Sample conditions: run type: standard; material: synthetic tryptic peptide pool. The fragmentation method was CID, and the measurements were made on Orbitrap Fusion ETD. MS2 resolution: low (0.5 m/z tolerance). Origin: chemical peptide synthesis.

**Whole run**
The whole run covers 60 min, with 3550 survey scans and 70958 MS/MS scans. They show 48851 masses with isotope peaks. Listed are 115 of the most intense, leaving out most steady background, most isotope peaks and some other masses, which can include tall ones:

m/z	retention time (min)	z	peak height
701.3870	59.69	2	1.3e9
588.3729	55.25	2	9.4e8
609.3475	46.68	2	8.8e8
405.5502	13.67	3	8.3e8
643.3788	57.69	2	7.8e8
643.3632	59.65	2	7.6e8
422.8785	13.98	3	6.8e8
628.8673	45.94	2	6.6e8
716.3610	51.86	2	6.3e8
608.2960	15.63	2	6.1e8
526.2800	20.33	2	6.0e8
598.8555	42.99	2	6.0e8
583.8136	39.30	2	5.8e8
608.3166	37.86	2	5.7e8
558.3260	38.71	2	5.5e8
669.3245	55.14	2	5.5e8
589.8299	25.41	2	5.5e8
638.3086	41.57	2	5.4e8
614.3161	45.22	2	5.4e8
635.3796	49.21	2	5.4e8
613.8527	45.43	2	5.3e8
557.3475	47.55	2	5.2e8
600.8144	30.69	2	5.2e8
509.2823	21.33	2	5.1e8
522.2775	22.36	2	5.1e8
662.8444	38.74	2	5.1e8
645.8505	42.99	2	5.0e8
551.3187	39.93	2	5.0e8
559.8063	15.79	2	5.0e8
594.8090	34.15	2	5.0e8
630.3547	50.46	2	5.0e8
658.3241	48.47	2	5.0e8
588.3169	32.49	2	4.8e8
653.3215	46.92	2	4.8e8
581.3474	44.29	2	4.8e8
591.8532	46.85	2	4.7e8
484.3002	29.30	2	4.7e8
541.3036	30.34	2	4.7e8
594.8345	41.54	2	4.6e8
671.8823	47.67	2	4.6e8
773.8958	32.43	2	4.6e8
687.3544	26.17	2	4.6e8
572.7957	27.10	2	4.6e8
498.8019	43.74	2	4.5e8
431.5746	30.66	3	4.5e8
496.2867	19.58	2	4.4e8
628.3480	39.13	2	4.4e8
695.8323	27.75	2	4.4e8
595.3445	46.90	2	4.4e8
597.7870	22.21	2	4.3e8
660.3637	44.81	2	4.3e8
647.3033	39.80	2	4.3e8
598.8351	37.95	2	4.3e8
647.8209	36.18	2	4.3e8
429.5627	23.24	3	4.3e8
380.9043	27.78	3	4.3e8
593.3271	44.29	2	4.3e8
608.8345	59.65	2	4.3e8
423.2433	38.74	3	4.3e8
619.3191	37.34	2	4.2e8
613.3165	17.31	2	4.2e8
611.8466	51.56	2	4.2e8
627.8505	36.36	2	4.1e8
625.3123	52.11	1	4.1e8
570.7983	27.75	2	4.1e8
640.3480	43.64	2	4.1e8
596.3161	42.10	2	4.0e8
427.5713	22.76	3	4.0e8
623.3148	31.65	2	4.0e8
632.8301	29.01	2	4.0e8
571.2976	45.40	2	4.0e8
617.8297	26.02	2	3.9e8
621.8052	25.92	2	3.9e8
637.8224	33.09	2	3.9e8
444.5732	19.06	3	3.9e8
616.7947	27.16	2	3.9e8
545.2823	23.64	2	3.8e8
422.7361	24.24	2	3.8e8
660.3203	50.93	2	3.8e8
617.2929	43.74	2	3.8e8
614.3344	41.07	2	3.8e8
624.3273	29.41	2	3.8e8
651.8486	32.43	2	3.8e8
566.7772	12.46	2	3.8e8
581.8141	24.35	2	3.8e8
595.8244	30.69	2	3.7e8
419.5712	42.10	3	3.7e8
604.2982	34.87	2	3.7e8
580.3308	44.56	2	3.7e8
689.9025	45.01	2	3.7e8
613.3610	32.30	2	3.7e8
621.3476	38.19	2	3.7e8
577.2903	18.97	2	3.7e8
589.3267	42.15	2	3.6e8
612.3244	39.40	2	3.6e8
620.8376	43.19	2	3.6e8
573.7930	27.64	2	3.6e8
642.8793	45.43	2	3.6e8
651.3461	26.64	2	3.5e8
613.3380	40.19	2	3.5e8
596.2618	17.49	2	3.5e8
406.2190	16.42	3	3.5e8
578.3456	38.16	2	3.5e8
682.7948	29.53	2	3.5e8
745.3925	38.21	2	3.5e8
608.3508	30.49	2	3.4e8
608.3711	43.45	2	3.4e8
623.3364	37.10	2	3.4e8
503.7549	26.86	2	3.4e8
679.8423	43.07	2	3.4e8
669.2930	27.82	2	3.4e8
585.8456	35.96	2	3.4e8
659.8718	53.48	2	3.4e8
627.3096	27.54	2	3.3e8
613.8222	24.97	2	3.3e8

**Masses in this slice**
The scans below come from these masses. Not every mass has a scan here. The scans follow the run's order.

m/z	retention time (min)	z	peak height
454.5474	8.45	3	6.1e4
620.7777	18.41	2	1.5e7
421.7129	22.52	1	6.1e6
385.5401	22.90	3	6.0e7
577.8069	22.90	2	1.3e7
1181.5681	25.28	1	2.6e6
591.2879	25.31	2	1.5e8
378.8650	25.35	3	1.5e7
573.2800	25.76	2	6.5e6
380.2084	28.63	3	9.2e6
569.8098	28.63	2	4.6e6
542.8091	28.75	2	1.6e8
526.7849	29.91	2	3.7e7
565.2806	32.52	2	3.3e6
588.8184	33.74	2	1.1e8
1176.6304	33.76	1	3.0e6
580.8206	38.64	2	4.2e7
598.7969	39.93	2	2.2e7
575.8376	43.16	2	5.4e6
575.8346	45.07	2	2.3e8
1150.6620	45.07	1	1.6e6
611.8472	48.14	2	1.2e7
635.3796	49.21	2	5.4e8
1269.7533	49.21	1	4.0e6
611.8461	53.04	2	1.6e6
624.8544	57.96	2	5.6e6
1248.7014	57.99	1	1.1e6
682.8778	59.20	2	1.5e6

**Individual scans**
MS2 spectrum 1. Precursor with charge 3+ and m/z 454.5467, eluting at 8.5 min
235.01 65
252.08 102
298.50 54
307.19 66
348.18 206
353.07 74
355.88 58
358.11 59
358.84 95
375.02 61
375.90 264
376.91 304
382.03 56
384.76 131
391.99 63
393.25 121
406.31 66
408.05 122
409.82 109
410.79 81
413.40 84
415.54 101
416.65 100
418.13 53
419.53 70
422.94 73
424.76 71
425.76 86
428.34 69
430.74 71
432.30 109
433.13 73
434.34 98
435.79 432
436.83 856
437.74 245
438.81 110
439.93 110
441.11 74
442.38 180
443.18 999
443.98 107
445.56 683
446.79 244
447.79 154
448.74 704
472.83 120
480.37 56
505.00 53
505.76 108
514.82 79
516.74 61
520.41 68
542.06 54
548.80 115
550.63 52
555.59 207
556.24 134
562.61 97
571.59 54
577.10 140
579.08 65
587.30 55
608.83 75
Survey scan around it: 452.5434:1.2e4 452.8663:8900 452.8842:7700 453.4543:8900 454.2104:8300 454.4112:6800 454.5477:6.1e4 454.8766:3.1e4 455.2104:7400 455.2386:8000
Identified fragments: none
Best candidate: no confident match

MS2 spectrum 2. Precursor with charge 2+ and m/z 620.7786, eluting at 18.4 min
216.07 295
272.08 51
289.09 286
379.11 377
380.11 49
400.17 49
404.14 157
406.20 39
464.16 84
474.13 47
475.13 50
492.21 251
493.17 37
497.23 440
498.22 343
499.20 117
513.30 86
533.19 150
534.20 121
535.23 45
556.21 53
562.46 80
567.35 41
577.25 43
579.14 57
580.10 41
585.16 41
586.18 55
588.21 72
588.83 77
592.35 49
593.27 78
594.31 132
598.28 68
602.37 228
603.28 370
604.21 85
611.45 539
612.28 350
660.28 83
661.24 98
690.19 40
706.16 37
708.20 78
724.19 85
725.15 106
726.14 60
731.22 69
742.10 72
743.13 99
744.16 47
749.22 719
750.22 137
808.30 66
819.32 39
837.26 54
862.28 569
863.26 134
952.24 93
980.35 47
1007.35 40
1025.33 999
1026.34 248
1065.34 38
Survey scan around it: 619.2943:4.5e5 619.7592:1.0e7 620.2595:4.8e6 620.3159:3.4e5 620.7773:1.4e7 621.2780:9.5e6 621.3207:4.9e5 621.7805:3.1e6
Identified fragments: {"216.07": "b2+", "272.08": "y2-NH3+", "289.09": "y2+", "379.11": "b3+", "380.11": "b3+ isotope", "404.14": "y3+", "464.16": "a4+", "474.13": "b4-H2O+", "475.13": "b4-NH3+", "492.21": "b4+", "493.17": "b4+ isotope", "513.30": "y8++", "533.19": "y4+", "577.25": "y9++", "593.27": "a5+", "603.28": "b5-H2O+ or y5-NH3+", "611.45": "parent-H2O++", "690.19": "b6-H2O+", "708.20": "b6+", "731.22": "y6-H2O+", "749.22": "y6+", "750.22": "y6+ isotope", "819.32": "b7-H2O+", "837.26": "b7+", "862.28": "y7+", "863.26": "y7+ isotope", "952.24": "b8+", "1007.35": "y8-H2O+", "1025.33": "y8+", "1026.34": "y8+ isotope"}
Best candidate: SQYLESEDNR [0.99]

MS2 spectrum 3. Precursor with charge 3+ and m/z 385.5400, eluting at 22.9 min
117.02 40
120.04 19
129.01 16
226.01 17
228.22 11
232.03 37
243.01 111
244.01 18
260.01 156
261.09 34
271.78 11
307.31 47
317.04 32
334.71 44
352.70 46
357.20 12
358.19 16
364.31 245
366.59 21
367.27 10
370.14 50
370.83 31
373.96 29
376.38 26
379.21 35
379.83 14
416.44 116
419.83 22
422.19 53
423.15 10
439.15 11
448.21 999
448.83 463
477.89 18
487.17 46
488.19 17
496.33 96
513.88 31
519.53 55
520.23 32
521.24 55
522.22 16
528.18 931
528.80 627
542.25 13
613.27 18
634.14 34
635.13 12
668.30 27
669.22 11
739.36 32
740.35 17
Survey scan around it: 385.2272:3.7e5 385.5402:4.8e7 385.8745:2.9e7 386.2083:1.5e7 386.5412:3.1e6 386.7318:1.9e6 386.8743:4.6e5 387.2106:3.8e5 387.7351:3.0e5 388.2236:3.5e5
Identified fragments: {"232.03": "a2+", "243.01": "b2-NH3+", "260.01": "b2+", "317.04": "b3+", "334.71": "y5++", "370.14": "y6++", "419.83": "y7++", "422.19": "y3+", "423.15": "y3+ isotope", "448.21": "y8++", "487.17": "b5+", "488.19": "b5+ isotope", "521.24": "y4+", "522.22": "y4+ isotope", "528.18": "y9++", "634.14": "b6+", "635.13": "b6+ isotope", "668.30": "y5+", "669.22": "y5+ isotope", "739.36": "y6+", "740.35": "y6+ isotope"}
Best candidate: VC[Carbamidomethyl]GVAFVM[Oxidation]KK [0.99]

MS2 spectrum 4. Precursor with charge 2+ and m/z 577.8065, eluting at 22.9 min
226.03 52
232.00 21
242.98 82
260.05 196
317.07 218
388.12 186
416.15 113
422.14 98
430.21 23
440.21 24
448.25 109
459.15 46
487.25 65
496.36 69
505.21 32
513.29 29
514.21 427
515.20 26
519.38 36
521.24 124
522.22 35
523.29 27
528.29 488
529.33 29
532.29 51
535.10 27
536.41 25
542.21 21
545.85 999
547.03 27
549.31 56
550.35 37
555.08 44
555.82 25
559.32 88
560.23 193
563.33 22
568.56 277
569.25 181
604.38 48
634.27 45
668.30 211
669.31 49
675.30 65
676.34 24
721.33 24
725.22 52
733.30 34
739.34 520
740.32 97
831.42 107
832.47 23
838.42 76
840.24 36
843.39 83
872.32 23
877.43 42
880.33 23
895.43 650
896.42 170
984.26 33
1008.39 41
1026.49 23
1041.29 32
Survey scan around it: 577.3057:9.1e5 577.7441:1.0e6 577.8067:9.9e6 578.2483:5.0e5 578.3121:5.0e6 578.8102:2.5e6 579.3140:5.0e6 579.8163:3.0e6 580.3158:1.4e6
The same neutral mass as scan 3, in a different charge state and at about the same time. Shared peaks include that scan's b5+, b6+, y3+, y4+, y5+, y6+, y8++ and y9++.
Identified fragments: {"232.00": "a2+", "242.98": "b2-NH3+", "260.05": "b2+", "317.07": "b3+", "388.12": "a4+", "416.15": "b4+", "422.14": "y3+", "448.25": "y8++", "459.15": "a5+", "487.25": "b5+", "521.24": "y4+", "522.22": "y4+ isotope", "528.29": "y9++", "568.56": "parent-H2O++", "634.27": "b6+", "668.30": "y5+", "669.31": "y5+ isotope", "721.33": "y6-H2O+", "733.30": "b7+", "739.34": "y6+", "740.32": "y6+ isotope", "838.42": "y7+", "877.43": "y8-H2O+", "880.33": "b8+", "895.43": "y8+", "896.42": "y8+ isotope", "1008.39": "b9+"}
Best candidate: VC[Carbamidomethyl]GVAFVM[Oxidation]KK [0.99]

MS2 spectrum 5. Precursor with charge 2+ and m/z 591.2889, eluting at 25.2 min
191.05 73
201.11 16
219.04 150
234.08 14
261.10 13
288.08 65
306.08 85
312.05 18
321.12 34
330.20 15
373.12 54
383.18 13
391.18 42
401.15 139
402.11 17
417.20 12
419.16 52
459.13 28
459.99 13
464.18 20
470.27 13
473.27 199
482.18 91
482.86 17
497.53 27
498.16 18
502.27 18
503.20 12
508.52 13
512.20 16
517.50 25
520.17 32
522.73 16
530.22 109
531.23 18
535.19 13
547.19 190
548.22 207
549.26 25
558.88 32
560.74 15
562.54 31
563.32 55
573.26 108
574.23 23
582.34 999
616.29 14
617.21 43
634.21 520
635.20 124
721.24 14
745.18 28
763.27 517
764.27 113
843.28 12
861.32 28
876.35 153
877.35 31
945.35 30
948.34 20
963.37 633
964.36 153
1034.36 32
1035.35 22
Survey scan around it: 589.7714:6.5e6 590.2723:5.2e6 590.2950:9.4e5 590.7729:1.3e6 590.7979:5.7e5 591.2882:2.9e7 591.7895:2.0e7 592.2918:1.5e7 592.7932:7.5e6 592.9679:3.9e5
Identified fragments: {"191.05": "a2+", "219.04": "b2+", "234.08": "y2+", "288.08": "b3-H2O+", "306.08": "b3+", "321.12": "y3+", "373.12": "y7-H2O++", "391.18": "a4+", "401.15": "b4-H2O+", "402.11": "b4-H2O+ isotope", "419.16": "b4+", "473.27": "y9-H2O++", "482.18": "y9++", "520.17": "a5+", "530.22": "b5-H2O+ or y5-NH3+", "547.19": "y5+", "548.22": "b5+", "549.26": "b5+ isotope", "582.34": "parent-H2O++", "634.21": "y6+", "745.18": "y7-H2O+", "763.27": "y7+", "764.27": "y7+ isotope", "861.32": "b8+", "876.35": "y8+", "877.35": "y8+ isotope", "945.35": "y9-H2O+", "948.34": "b9+", "963.37": "y9+", "964.36": "y9+ isotope", "1034.36": "y10+", "1035.35": "b10+"}
Best candidate: FASLESPESSK [0.99]

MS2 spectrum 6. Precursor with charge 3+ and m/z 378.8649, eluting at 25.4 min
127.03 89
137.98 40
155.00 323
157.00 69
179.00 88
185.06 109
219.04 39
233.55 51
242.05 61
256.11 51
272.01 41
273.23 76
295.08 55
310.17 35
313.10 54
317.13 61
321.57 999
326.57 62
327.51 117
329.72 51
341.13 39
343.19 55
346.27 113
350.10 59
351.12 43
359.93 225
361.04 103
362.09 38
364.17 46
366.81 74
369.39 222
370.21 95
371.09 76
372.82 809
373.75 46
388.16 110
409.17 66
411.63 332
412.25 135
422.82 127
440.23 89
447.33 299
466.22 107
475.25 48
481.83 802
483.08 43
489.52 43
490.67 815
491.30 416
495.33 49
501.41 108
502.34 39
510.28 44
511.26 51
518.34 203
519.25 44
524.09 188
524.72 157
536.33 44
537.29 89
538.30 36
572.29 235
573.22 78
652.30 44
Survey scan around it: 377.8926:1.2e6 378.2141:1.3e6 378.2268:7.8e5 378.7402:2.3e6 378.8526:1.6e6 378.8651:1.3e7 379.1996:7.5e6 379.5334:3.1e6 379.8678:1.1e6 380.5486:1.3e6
Identified fragments: {"127.03": "a2+", "155.00": "b2+", "313.10": "b4+", "359.93": "y10+++", "372.82": "parent-H2O+++", "409.17": "y3+", "411.63": "y7++", "447.33": "y8++", "466.22": "y4+", "490.67": "y9++", "652.30": "y5+"}
Best candidate: GPSAGLWGPHR [0.99]

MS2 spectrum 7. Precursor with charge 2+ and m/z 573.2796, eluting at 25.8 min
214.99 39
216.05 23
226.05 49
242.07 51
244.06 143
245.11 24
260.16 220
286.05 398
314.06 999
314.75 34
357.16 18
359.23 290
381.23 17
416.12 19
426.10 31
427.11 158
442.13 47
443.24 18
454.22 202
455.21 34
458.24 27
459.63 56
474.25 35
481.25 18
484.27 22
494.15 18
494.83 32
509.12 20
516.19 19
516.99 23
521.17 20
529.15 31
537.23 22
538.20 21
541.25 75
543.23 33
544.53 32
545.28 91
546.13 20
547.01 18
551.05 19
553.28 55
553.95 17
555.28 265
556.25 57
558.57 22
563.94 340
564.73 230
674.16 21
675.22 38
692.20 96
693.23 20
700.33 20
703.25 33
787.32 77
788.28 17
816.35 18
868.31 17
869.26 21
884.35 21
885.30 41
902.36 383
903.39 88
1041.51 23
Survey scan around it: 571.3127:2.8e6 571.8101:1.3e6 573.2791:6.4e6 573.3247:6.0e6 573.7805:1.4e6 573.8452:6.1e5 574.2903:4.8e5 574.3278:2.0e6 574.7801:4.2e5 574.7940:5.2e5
Identified fragments: {"244.06": "b2+ or y2+", "357.16": "y3+", "359.23": "b3+", "454.22": "y4+", "455.21": "y4+ isotope", "553.28": "y5+", "563.94": "parent-H2O++", "674.16": "b6-H2O+", "675.22": "b6-NH3+", "692.20": "b6+", "693.23": "b6+ isotope", "787.32": "y7+", "788.28": "y7+ isotope", "902.36": "y8+", "903.39": "y8+ isotope"}
Best candidate: NEDSM[Oxidation]VPLPK [0.99]

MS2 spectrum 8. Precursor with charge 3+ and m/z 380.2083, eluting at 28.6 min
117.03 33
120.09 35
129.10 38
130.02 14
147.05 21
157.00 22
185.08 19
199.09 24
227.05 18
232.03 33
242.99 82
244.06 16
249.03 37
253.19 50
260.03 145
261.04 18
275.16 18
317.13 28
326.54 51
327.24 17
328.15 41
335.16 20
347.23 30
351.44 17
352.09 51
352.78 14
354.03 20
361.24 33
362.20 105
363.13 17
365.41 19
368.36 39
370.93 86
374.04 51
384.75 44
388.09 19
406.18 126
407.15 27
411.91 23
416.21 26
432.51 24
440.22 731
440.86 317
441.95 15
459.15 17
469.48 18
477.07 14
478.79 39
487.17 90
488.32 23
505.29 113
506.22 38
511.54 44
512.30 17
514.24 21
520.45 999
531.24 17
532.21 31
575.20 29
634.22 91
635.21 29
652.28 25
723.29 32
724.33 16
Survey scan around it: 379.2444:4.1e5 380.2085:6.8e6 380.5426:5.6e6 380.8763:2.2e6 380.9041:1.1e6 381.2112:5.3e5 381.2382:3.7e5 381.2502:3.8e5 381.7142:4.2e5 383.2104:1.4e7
Relative to scan 3, this peptide measures about 16.00 Da lighter. Recurring here: that scan's b2+, b3+, b5+ and b6+. Moved by the same mass, divided by the ion's charge: that scan's y3+ to 406.18, y4+ to 505.29, y5+ to 652.28, y6+ to 723.29, y6++ to 362.20.
Identified fragments: {"120.09": "imm F", "147.05": "y1+", "232.03": "a2+", "242.99": "b2-NH3+", "260.03": "b2+", "317.13": "b3+", "362.20": "y6++", "406.18": "y3+", "407.15": "y3+ isotope", "416.21": "b4+", "440.22": "y8++", "487.17": "b5+", "488.32": "b5+ isotope", "505.29": "y4+", "506.22": "y4+ isotope", "520.45": "y9++", "634.22": "b6+", "635.21": "b6+ isotope", "652.28": "y5+", "723.29": "y6+", "724.33": "y6+ isotope"}
Best candidate: VC[Carbamidomethyl]GVAFVMKK [0.99]

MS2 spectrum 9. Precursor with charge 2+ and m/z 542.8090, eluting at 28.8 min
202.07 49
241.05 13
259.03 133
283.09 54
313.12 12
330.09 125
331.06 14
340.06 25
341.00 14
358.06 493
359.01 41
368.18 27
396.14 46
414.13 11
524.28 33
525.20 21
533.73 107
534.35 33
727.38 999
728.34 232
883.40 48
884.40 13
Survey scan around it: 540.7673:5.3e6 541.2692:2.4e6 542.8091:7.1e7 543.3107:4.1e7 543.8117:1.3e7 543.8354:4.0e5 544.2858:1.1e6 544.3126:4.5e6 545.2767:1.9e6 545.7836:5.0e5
Identified fragments: {"202.07": "b2+", "241.05": "b3-H2O+", "259.03": "b3+", "330.09": "a4+", "340.06": "b4-H2O+", "358.06": "b4+", "359.01": "b4+ isotope", "533.73": "parent-H2O++", "727.38": "y7+", "728.34": "y7+ isotope", "883.40": "y9+", "884.40": "y9+ isotope"}
Best candidate: NSGVPATLAVR [0.90]

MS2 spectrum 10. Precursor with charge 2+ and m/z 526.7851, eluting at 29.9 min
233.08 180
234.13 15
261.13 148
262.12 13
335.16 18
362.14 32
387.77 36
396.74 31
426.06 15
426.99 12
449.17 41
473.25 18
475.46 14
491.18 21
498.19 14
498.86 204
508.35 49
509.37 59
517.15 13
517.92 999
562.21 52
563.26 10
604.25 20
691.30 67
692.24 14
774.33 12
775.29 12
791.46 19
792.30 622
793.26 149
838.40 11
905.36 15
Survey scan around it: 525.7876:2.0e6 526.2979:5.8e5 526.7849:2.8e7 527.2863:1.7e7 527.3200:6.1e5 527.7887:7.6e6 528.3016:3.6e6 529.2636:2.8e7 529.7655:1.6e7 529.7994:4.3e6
Identified fragments: {"233.08": "a2+", "261.13": "b2+", "335.16": "y3+", "362.14": "b3+", "387.77": "y7-H2O++", "396.74": "y7++", "449.17": "y4+", "491.18": "b4+", "517.92": "parent-H2O++", "562.21": "y5+", "563.26": "y5+ isotope", "604.25": "b5+", "691.30": "y6+", "692.24": "y6+ isotope", "792.30": "y7+", "793.26": "y7+ isotope"}
Best candidate: FLTELNSTK [0.99]

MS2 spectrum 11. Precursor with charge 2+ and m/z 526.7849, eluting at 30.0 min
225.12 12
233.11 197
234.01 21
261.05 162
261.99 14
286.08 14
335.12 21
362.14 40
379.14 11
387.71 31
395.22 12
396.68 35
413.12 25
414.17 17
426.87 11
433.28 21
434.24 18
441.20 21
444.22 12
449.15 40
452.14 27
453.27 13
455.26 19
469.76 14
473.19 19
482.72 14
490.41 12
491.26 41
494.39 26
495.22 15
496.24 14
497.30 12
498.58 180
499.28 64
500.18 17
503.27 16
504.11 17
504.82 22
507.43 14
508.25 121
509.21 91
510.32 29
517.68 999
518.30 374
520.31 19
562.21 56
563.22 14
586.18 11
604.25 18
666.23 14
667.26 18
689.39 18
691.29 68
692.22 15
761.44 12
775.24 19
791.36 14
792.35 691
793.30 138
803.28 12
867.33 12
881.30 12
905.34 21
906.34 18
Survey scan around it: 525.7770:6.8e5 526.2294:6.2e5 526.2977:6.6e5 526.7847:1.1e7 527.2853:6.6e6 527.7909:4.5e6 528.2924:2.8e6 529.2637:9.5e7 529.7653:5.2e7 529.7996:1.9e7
Same precursor as scan 10 and at about the same time. The peaks in common include that scan's b3+, b4+, y3+, y4+, y5+, y6+, y7+ and y7++.
Identified fragments: {"233.11": "a2+", "261.05": "b2+", "335.12": "y3+", "362.14": "b3+", "387.71": "y7-H2O++", "396.68": "y7++", "449.15": "y4+", "491.26": "b4+", "517.68": "parent-H2O++", "562.21": "y5+", "563.22": "y5+ isotope", "691.29": "y6+", "692.22": "y6+ isotope", "792.35": "y7+", "793.30": "y7+ isotope", "905.34": "y8+"}
Best candidate: FLTELNSTK [0.99]

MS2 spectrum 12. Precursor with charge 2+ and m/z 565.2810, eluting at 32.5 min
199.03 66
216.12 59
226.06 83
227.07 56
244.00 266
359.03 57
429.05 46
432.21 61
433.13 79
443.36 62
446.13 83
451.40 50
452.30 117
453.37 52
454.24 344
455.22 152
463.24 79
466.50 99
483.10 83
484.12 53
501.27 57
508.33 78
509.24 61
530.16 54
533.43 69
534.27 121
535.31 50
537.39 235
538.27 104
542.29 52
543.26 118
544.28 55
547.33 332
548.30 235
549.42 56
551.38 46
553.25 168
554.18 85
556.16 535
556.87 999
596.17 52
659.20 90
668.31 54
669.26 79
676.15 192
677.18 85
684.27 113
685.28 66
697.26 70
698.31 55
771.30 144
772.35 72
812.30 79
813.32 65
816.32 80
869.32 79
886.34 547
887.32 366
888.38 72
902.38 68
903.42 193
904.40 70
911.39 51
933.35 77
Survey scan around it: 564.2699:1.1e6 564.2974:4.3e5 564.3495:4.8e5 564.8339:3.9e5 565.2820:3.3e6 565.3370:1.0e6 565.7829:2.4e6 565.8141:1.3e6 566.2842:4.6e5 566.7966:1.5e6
Compared with scan 7, this peptide measures about 16.00 Da lighter. The peaks in common include scan 7's b3+, y4+ and y5+. Shifted by that mass: that scan's b6+ to 676.15, y7+ to 771.30, y8+ to 886.34.
Identified fragments: {"216.12": "a2+", "226.06": "y2-H2O+ or b2-H2O+", "244.00": "b2+ or y2+", "359.03": "b3+", "429.05": "b4-NH3+", "446.13": "b4+", "454.24": "y4+", "553.25": "y5+", "556.16": "parent-H2O++", "659.20": "b6-NH3+", "676.15": "b6+", "677.18": "b6+ isotope", "684.27": "y6+", "685.28": "y6+ isotope", "771.30": "y7+", "772.35": "y7+ isotope", "886.34": "y8+", "887.32": "y8+ isotope"}
Best candidate: NEDSMVPLPK [0.99]

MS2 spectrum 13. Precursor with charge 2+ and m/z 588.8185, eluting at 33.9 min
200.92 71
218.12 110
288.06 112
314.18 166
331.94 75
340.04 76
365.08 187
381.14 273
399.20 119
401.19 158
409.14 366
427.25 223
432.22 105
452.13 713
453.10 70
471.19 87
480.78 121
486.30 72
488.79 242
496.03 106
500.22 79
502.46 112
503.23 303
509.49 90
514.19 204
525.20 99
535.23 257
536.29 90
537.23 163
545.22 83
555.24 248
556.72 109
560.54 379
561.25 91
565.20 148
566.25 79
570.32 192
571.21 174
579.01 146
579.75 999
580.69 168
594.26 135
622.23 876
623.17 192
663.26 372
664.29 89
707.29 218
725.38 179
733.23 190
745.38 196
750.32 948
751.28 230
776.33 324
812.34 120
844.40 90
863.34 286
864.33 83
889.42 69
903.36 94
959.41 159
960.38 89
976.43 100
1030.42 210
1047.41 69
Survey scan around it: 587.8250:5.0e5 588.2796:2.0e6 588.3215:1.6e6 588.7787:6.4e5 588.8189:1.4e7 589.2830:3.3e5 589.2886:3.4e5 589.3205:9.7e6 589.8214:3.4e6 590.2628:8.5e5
Identified fragments: {"200.92": "b2+", "218.12": "y2+", "314.18": "b3+", "365.08": "y3+", "399.20": "a4+", "409.14": "b4-H2O+", "427.25": "b4+", "432.22": "y8++", "452.13": "y4+", "453.10": "y4+ isotope", "488.79": "y9++", "537.23": "b5-H2O+", "555.24": "b5+", "565.20": "y5+", "579.75": "parent-H2O++", "594.26": "b6-H2O+", "622.23": "y6+", "623.17": "y6+ isotope", "707.29": "b7-H2O+", "725.38": "b7+", "733.23": "y7-NH3+", "750.32": "y7+", "751.28": "y7+ isotope", "812.34": "b8+", "863.34": "y8+", "864.33": "y8+ isotope", "959.41": "b9+", "960.38": "b9+ isotope", "976.43": "y9+", "1030.42": "b10+", "1047.41": "y10+"}
Best candidate: EALIQGLSM[Oxidation]AK [0.99]

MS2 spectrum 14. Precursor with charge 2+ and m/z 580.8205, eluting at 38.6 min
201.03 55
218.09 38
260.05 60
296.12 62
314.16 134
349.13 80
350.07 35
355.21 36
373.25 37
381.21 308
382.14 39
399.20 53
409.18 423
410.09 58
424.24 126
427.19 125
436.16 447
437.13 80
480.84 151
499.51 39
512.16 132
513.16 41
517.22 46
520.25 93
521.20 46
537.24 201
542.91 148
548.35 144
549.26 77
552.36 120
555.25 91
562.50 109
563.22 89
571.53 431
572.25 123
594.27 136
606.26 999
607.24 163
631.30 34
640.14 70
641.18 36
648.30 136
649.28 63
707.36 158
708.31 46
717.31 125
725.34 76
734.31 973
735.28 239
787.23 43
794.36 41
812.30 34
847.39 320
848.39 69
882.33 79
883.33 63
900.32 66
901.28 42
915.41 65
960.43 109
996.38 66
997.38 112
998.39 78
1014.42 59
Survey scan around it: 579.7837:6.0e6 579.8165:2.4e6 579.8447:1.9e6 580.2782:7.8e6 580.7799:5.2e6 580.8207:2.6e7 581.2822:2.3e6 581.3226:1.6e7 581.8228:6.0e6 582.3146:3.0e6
Compared with scan 13, the neutral mass is about 16.00 Da lighter. Recurring here: scan 13's b3+, b4+, b5+, b7+, b8+ and y2+. Moved by the same mass: that scan's b10+ to 1014.42, y3+ to 349.13, y4+ to 436.16, y6+ to 606.26, y7+ to 734.31.
Identified fragments: {"218.09": "y2+", "296.12": "b3-H2O+", "314.16": "b3+", "349.13": "y3+", "399.20": "a4+", "409.18": "b4-H2O+", "410.09": "b4-H2O+ isotope", "424.24": "y8++", "427.19": "b4+", "436.16": "y4+", "437.13": "y4+ isotope", "480.84": "y9++", "537.24": "b5-H2O+", "555.25": "b5+", "571.53": "parent-H2O++", "594.27": "b6-H2O+", "606.26": "y6+", "607.24": "y6+ isotope", "707.36": "b7-H2O+", "717.31": "y7-NH3+", "725.34": "b7+", "734.31": "y7+", "735.28": "y7+ isotope", "794.36": "b8-H2O+", "812.30": "b8+", "847.39": "y8+", "848.39": "y8+ isotope", "915.41": "a9+", "960.43": "y9+", "996.38": "b10-H2O+", "997.38": "b10-NH3+", "998.39": "b10-NH3+ isotope", "1014.42": "b10+"}
Best candidate: EALIQGLSMAK [0.99]

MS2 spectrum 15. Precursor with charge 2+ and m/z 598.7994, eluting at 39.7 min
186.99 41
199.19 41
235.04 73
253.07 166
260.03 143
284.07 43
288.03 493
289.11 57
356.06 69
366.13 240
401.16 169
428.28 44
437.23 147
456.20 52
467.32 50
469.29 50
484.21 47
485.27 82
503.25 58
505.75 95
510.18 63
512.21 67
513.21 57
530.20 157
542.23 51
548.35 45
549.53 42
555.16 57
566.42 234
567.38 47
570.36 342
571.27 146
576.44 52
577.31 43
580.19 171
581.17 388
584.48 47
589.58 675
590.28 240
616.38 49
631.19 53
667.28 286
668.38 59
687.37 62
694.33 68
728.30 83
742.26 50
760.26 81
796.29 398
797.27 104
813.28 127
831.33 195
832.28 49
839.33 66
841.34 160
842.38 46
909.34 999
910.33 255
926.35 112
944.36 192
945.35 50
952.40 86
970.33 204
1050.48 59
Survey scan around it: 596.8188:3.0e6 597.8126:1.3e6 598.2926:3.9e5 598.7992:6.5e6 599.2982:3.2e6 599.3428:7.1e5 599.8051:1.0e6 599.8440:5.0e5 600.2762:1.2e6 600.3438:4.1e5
Identified fragments: {"235.04": "y2-H2O+", "253.07": "y2+", "260.03": "a2+", "288.03": "b2+", "366.13": "y3+", "401.16": "b3+", "437.23": "y4+", "512.21": "b4-H2O+", "530.20": "b4+", "566.42": "y5+", "567.38": "y5+ isotope", "589.58": "parent-H2O++", "631.19": "b5+", "667.28": "y6+", "668.38": "y6+ isotope", "742.26": "b6-H2O+", "760.26": "b6+", "796.29": "y7+", "797.27": "y7+ isotope", "813.28": "b7-H2O+", "831.33": "b7+", "832.28": "b7+ isotope", "909.34": "y8+", "910.33": "y8+ isotope", "926.35": "b8-H2O+", "944.36": "b8+", "945.35": "b8+ isotope"}
Best candidate: TWLETEALPH [0.99]

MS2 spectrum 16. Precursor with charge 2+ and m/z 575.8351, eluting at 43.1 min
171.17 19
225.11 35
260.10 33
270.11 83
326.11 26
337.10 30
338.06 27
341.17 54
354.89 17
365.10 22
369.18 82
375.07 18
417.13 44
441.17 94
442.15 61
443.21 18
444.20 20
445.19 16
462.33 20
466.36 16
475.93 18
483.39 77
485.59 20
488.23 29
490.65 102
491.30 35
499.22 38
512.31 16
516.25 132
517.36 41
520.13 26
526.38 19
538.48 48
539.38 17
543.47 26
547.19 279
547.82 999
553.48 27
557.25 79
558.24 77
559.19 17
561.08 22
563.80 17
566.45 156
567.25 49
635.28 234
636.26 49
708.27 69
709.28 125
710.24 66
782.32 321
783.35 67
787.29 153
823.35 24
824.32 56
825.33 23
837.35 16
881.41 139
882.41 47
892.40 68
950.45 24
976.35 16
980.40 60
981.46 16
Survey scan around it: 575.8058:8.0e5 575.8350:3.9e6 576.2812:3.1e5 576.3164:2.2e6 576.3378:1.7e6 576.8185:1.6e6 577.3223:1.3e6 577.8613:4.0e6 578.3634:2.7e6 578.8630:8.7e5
Identified fragments: {"270.11": "b3+", "341.17": "a4+", "369.18": "b4+", "441.17": "y7++", "488.23": "a5+", "490.65": "y8++", "516.25": "b5+", "517.36": "b5+ isotope", "520.13": "y4-H2O+", "635.28": "y5+", "636.26": "y5+ isotope", "782.32": "y6+", "783.35": "y6+ isotope", "881.41": "y7+", "882.41": "y7+ isotope", "980.40": "y8+", "981.46": "y8+ isotope"}
Best candidate: VAVVFPLSYR [0.99]

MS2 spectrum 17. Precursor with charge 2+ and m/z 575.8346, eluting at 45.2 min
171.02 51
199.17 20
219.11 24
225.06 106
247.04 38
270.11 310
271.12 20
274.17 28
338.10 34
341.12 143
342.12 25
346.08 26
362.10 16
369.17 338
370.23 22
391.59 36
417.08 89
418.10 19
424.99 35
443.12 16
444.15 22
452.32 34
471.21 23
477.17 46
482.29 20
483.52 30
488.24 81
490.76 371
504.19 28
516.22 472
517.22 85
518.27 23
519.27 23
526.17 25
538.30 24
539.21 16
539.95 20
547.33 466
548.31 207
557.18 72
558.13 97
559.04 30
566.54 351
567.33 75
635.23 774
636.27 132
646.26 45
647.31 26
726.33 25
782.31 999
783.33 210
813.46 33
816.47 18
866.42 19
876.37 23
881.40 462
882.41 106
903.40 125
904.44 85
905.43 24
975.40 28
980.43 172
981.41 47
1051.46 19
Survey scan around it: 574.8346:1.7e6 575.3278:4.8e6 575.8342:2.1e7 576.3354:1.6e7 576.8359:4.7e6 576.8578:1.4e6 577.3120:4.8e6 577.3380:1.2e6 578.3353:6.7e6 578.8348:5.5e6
Same precursor as scan 16, but 2 min later. Recurring here: scan 16's b3+, b4+, b5+, y5+, y6+, y7+, y8+ and y8++.
Identified fragments: {"171.02": "b2+", "270.11": "b3+", "338.10": "y2+", "341.12": "a4+", "369.17": "b4+", "370.23": "b4+ isotope", "391.59": "y6++", "424.99": "y3+", "488.24": "a5+", "490.76": "y8++", "516.22": "b5+", "517.22": "b5+ isotope", "526.17": "y9++", "538.30": "y4+", "566.54": "parent-H2O++", "635.23": "y5+", "636.27": "y5+ isotope", "726.33": "b7+", "782.31": "y6+", "783.33": "y6+ isotope", "813.46": "b8+", "881.40": "y7+", "882.41": "y7+ isotope", "980.43": "y8+", "981.41": "y8+ isotope"}
Best candidate: VAVVFPLSYR [0.99]

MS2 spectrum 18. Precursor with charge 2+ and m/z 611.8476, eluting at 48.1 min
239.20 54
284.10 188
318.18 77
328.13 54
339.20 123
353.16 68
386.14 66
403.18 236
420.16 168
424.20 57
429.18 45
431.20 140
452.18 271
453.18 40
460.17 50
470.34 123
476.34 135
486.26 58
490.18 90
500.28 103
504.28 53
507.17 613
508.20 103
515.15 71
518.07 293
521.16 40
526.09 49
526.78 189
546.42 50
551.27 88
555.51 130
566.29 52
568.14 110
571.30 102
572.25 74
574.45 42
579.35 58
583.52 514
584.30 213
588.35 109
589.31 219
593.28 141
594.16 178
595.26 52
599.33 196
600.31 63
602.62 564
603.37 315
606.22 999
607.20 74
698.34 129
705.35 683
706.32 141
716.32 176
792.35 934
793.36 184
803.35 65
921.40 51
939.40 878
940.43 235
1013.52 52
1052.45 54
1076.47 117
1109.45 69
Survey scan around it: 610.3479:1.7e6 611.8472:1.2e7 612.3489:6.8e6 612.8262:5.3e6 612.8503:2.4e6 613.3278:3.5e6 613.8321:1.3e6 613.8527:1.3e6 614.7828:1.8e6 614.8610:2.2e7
Identified fragments: {"284.10": "b3+", "353.16": "y6++", "403.18": "a4+", "420.16": "y3+", "431.20": "b4+", "470.34": "y8++", "490.18": "y4-NH3+ or a5+", "500.28": "b5-H2O+", "507.17": "y4+", "508.20": "y4+ isotope", "526.78": "y9++", "555.51": "y10++", "589.31": "a6+ or y5-NH3+", "599.33": "b6-H2O+", "600.31": "b6-H2O+ isotope", "602.62": "parent-H2O++", "606.22": "y5+", "607.20": "y5+ isotope", "698.34": "b7-H2O+", "705.35": "y6+", "706.32": "y6+ isotope", "716.32": "b7+", "792.35": "y7+", "793.36": "y7+ isotope", "803.35": "b8+", "921.40": "y8-H2O+", "939.40": "y8+", "940.43": "y8+ isotope", "1052.45": "y9+", "1076.47": "b10+", "1109.45": "y10+"}
Best candidate: LGIFSVVSC[Carbamidomethyl]LK [0.99]

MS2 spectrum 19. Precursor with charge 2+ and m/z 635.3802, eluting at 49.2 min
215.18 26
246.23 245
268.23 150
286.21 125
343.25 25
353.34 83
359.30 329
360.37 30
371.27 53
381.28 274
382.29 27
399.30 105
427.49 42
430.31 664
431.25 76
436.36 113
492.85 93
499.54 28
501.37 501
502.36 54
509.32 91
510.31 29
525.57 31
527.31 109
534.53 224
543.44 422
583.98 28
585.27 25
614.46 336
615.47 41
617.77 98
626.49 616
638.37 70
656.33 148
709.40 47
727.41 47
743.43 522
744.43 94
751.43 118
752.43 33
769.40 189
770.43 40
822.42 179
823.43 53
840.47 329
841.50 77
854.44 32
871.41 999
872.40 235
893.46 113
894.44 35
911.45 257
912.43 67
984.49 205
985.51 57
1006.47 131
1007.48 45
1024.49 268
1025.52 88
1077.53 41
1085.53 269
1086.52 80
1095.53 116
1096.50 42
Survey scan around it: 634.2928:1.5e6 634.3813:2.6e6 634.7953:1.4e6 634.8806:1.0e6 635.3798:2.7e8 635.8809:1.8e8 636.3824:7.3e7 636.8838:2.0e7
Identified fragments: {"246.23": "y2+", "268.23": "b3-H2O+", "286.21": "b3+", "359.30": "y3+", "360.37": "y3+ isotope", "371.27": "a4+", "381.28": "b4-H2O+", "382.29": "b4-H2O+ isotope", "399.30": "b4+", "430.31": "y4+", "431.25": "y4+ isotope", "436.36": "y8++", "492.85": "y9++", "501.37": "y5+", "502.36": "y5+ isotope", "509.32": "b5-H2O+", "527.31": "b5+", "534.53": "y10-H2O++", "543.44": "y10++", "614.46": "y6+", "615.47": "y6+ isotope", "626.49": "parent-H2O++", "638.37": "b6-H2O+", "656.33": "b6+", "743.43": "y7+", "744.43": "y7+ isotope", "751.43": "b7-H2O+", "769.40": "b7+", "770.43": "b7+ isotope", "822.42": "b8-H2O+", "840.47": "b8+", "841.50": "b8+ isotope", "854.44": "y8-NH3+", "871.41": "y8+", "872.40": "y8+ isotope", "893.46": "b9-H2O+", "911.45": "b9+", "912.43": "b9+ isotope", "984.49": "y9+", "985.51": "y9+ isotope", "1006.47": "b10-H2O+", "1024.49": "b10+", "1025.52": "b10+ isotope", "1077.53": "b11-H2O+", "1085.53": "y10+", "1086.52": "y10+ isotope", "1095.53": "b11+", "1096.50": "b11+ isotope"}
Best candidate: ALTIQEIAALAR [0.99]

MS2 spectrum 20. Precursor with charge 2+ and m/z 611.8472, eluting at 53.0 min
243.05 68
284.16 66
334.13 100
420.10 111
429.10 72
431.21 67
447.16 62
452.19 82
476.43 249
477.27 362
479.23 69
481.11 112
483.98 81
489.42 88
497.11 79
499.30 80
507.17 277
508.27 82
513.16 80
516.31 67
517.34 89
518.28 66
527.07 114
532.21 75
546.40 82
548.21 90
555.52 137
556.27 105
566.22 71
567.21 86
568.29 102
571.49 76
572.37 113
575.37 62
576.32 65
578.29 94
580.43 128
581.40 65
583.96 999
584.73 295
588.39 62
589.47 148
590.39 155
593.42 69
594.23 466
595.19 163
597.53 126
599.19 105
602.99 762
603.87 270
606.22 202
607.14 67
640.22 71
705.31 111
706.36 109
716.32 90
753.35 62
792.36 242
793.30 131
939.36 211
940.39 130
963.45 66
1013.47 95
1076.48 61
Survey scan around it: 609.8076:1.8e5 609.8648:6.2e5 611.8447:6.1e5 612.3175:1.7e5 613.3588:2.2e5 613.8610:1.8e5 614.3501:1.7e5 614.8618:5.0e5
Same precursor as scan 18, but 5 min later. Recurring here: that scan's b10+, y3+, y4+, y5+, y6+, y7+, y8+ and y10++.
Identified fragments: {"243.05": "y2-NH3+", "284.16": "b3+", "420.10": "y3+", "431.21": "b4+", "507.17": "y4+", "508.27": "y4+ isotope", "555.52": "y10++", "599.19": "b6-H2O+", "602.99": "parent-H2O++", "606.22": "y5+", "607.14": "y5+ isotope", "705.31": "y6+", "716.32": "b7+", "792.36": "y7+", "793.30": "y7+ isotope", "939.36": "y8+", "940.39": "y8+ isotope", "963.45": "b9+", "1076.48": "b10+"}
Best candidate: LGIFSVVSC[Carbamidomethyl]LK [0.99]

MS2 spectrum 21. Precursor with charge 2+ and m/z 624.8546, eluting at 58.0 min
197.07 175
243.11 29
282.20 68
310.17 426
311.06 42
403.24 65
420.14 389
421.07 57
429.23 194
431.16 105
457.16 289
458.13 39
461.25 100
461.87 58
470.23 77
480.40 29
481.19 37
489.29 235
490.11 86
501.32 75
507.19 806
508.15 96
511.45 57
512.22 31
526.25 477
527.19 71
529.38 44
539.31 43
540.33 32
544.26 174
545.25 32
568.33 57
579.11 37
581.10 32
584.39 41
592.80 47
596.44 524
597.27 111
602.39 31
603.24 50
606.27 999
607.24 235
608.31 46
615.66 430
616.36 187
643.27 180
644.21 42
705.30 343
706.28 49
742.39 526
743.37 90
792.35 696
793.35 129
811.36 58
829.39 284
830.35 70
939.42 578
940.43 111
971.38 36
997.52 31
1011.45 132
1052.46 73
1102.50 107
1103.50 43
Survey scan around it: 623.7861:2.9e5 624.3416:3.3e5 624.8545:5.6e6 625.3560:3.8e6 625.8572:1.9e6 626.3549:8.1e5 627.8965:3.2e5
Against scan 18, the neutral mass is about 26.01 Da heavier. Recurring here: scan 18's y3+, y4+, y5+, y6+, y7+, y8+, y8++ and y9+. Moved by the same mass: that scan's b3+ to 310.17, b4+ to 457.16, b7+ to 742.39, b8+ to 829.39, b10+ to 1102.50.
Identified fragments: {"197.07": "b2+", "243.11": "y2-NH3+", "282.20": "a3+", "310.17": "b3+", "420.14": "y3+", "421.07": "y3+ isotope", "429.23": "a4+", "457.16": "b4+", "458.13": "b4+ isotope", "461.25": "y8-H2O++", "470.23": "y8++", "507.19": "y4+", "508.15": "y4+ isotope", "526.25": "b5-H2O+", "527.19": "b5-H2O+ isotope", "544.26": "b5+", "545.25": "b5+ isotope", "606.27": "y5+", "607.24": "y5+ isotope", "615.66": "parent-H2O++", "643.27": "b6+", "644.21": "b6+ isotope", "705.30": "y6+", "706.28": "y6+ isotope", "742.39": "b7+", "743.37": "b7+ isotope", "792.35": "y7+", "793.35": "y7+ isotope", "811.36": "b8-H2O+", "829.39": "b8+", "830.35": "b8+ isotope", "939.42": "y8+", "940.43": "y8+ isotope", "971.38": "b9-H2O+", "1052.46": "y9+", "1102.50": "b10+", "1103.50": "b10+ isotope"}
Best candidate: [Delta:H(2)C(2)]-LGIFSVVSC[Carbamidomethyl]LK [0.90]

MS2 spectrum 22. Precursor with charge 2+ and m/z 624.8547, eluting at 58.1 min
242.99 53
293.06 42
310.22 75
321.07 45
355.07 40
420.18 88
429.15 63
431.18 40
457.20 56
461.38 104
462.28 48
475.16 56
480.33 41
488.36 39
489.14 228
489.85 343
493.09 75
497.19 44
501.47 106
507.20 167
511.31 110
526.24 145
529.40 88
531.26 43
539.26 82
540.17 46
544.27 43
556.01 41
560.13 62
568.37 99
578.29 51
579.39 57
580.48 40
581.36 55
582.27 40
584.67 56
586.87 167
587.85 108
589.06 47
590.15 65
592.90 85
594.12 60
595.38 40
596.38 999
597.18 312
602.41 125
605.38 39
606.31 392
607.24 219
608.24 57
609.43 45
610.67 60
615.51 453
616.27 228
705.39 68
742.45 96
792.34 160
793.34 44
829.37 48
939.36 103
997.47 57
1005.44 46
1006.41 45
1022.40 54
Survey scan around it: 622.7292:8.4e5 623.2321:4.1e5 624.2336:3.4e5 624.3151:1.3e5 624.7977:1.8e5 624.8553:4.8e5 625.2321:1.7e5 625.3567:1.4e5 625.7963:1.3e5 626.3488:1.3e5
Identified fragments: none
Best candidate: unidentified

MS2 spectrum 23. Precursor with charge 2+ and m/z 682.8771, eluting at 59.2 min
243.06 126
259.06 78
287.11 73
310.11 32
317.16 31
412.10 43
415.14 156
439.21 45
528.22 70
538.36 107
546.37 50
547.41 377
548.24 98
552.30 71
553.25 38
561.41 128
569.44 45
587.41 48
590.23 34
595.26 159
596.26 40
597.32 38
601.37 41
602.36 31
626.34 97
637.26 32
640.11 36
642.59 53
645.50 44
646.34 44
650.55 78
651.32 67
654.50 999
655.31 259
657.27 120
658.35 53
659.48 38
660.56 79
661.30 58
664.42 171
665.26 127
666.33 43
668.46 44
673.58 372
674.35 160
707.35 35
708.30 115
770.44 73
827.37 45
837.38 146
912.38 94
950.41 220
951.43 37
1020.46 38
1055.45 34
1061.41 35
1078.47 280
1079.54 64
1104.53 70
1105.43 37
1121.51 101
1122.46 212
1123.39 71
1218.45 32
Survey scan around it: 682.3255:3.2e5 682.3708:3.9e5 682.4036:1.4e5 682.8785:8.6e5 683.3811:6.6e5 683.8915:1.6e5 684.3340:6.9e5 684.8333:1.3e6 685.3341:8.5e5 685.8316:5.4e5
Identified fragments: {"259.06": "a2+", "287.11": "b2+", "310.11": "y2+", "415.14": "b3+", "528.22": "b4+", "538.36": "y4+", "595.26": "y5+", "596.26": "y5+ isotope", "657.27": "b5+", "658.35": "b5+ isotope", "673.58": "parent-H2O++", "708.30": "y6+", "770.44": "b6+", "827.37": "b7+", "837.38": "y7+", "950.41": "y8+", "951.43": "y8+ isotope", "1055.45": "b9+", "1061.41": "y9-NH3+", "1078.47": "y9+", "1079.54": "y9+ isotope", "1218.45": "b10+"}
Best candidate: [Delta:H(2)C(2)]-IFQLEIGEVYK [0.80]

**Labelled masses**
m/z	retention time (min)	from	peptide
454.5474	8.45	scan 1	unlabelled
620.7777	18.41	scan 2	SQYLESEDNR
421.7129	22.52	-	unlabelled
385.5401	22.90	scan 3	VC[Carbamidomethyl]GVAFVM[Oxidation]KK
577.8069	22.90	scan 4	VC[Carbamidomethyl]GVAFVM[Oxidation]KK
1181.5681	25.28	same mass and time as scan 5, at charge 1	FASLESPESSK
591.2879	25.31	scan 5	FASLESPESSK
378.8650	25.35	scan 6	GPSAGLWGPHR
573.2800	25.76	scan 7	NEDSM[Oxidation]VPLPK
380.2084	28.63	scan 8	VC[Carbamidomethyl]GVAFVMKK
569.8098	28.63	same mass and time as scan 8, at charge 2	VC[Carbamidomethyl]GVAFVMKK
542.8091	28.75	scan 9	NSGVPATLAVR
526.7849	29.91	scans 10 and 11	FLTELNSTK
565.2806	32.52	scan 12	NEDSMVPLPK
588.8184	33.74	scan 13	EALIQGLSM[Oxidation]AK
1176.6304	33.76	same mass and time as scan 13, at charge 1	EALIQGLSM[Oxidation]AK
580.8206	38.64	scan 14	EALIQGLSMAK
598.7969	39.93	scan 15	TWLETEALPH
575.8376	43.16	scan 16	VAVVFPLSYR
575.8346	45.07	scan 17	VAVVFPLSYR
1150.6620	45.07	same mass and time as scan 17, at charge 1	VAVVFPLSYR
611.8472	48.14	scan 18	LGIFSVVSC[Carbamidomethyl]LK
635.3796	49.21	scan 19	ALTIQEIAALAR
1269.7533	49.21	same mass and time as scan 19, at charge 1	ALTIQEIAALAR
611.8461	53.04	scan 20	LGIFSVVSC[Carbamidomethyl]LK
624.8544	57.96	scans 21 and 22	[Delta:H(2)C(2)]-LGIFSVVSC[Carbamidomethyl]LK
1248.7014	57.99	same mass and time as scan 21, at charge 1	[Delta:H(2)C(2)]-LGIFSVVSC[Carbamidomethyl]LK
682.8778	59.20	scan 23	[Delta:H(2)C(2)]-IFQLEIGEVYK (uncertain)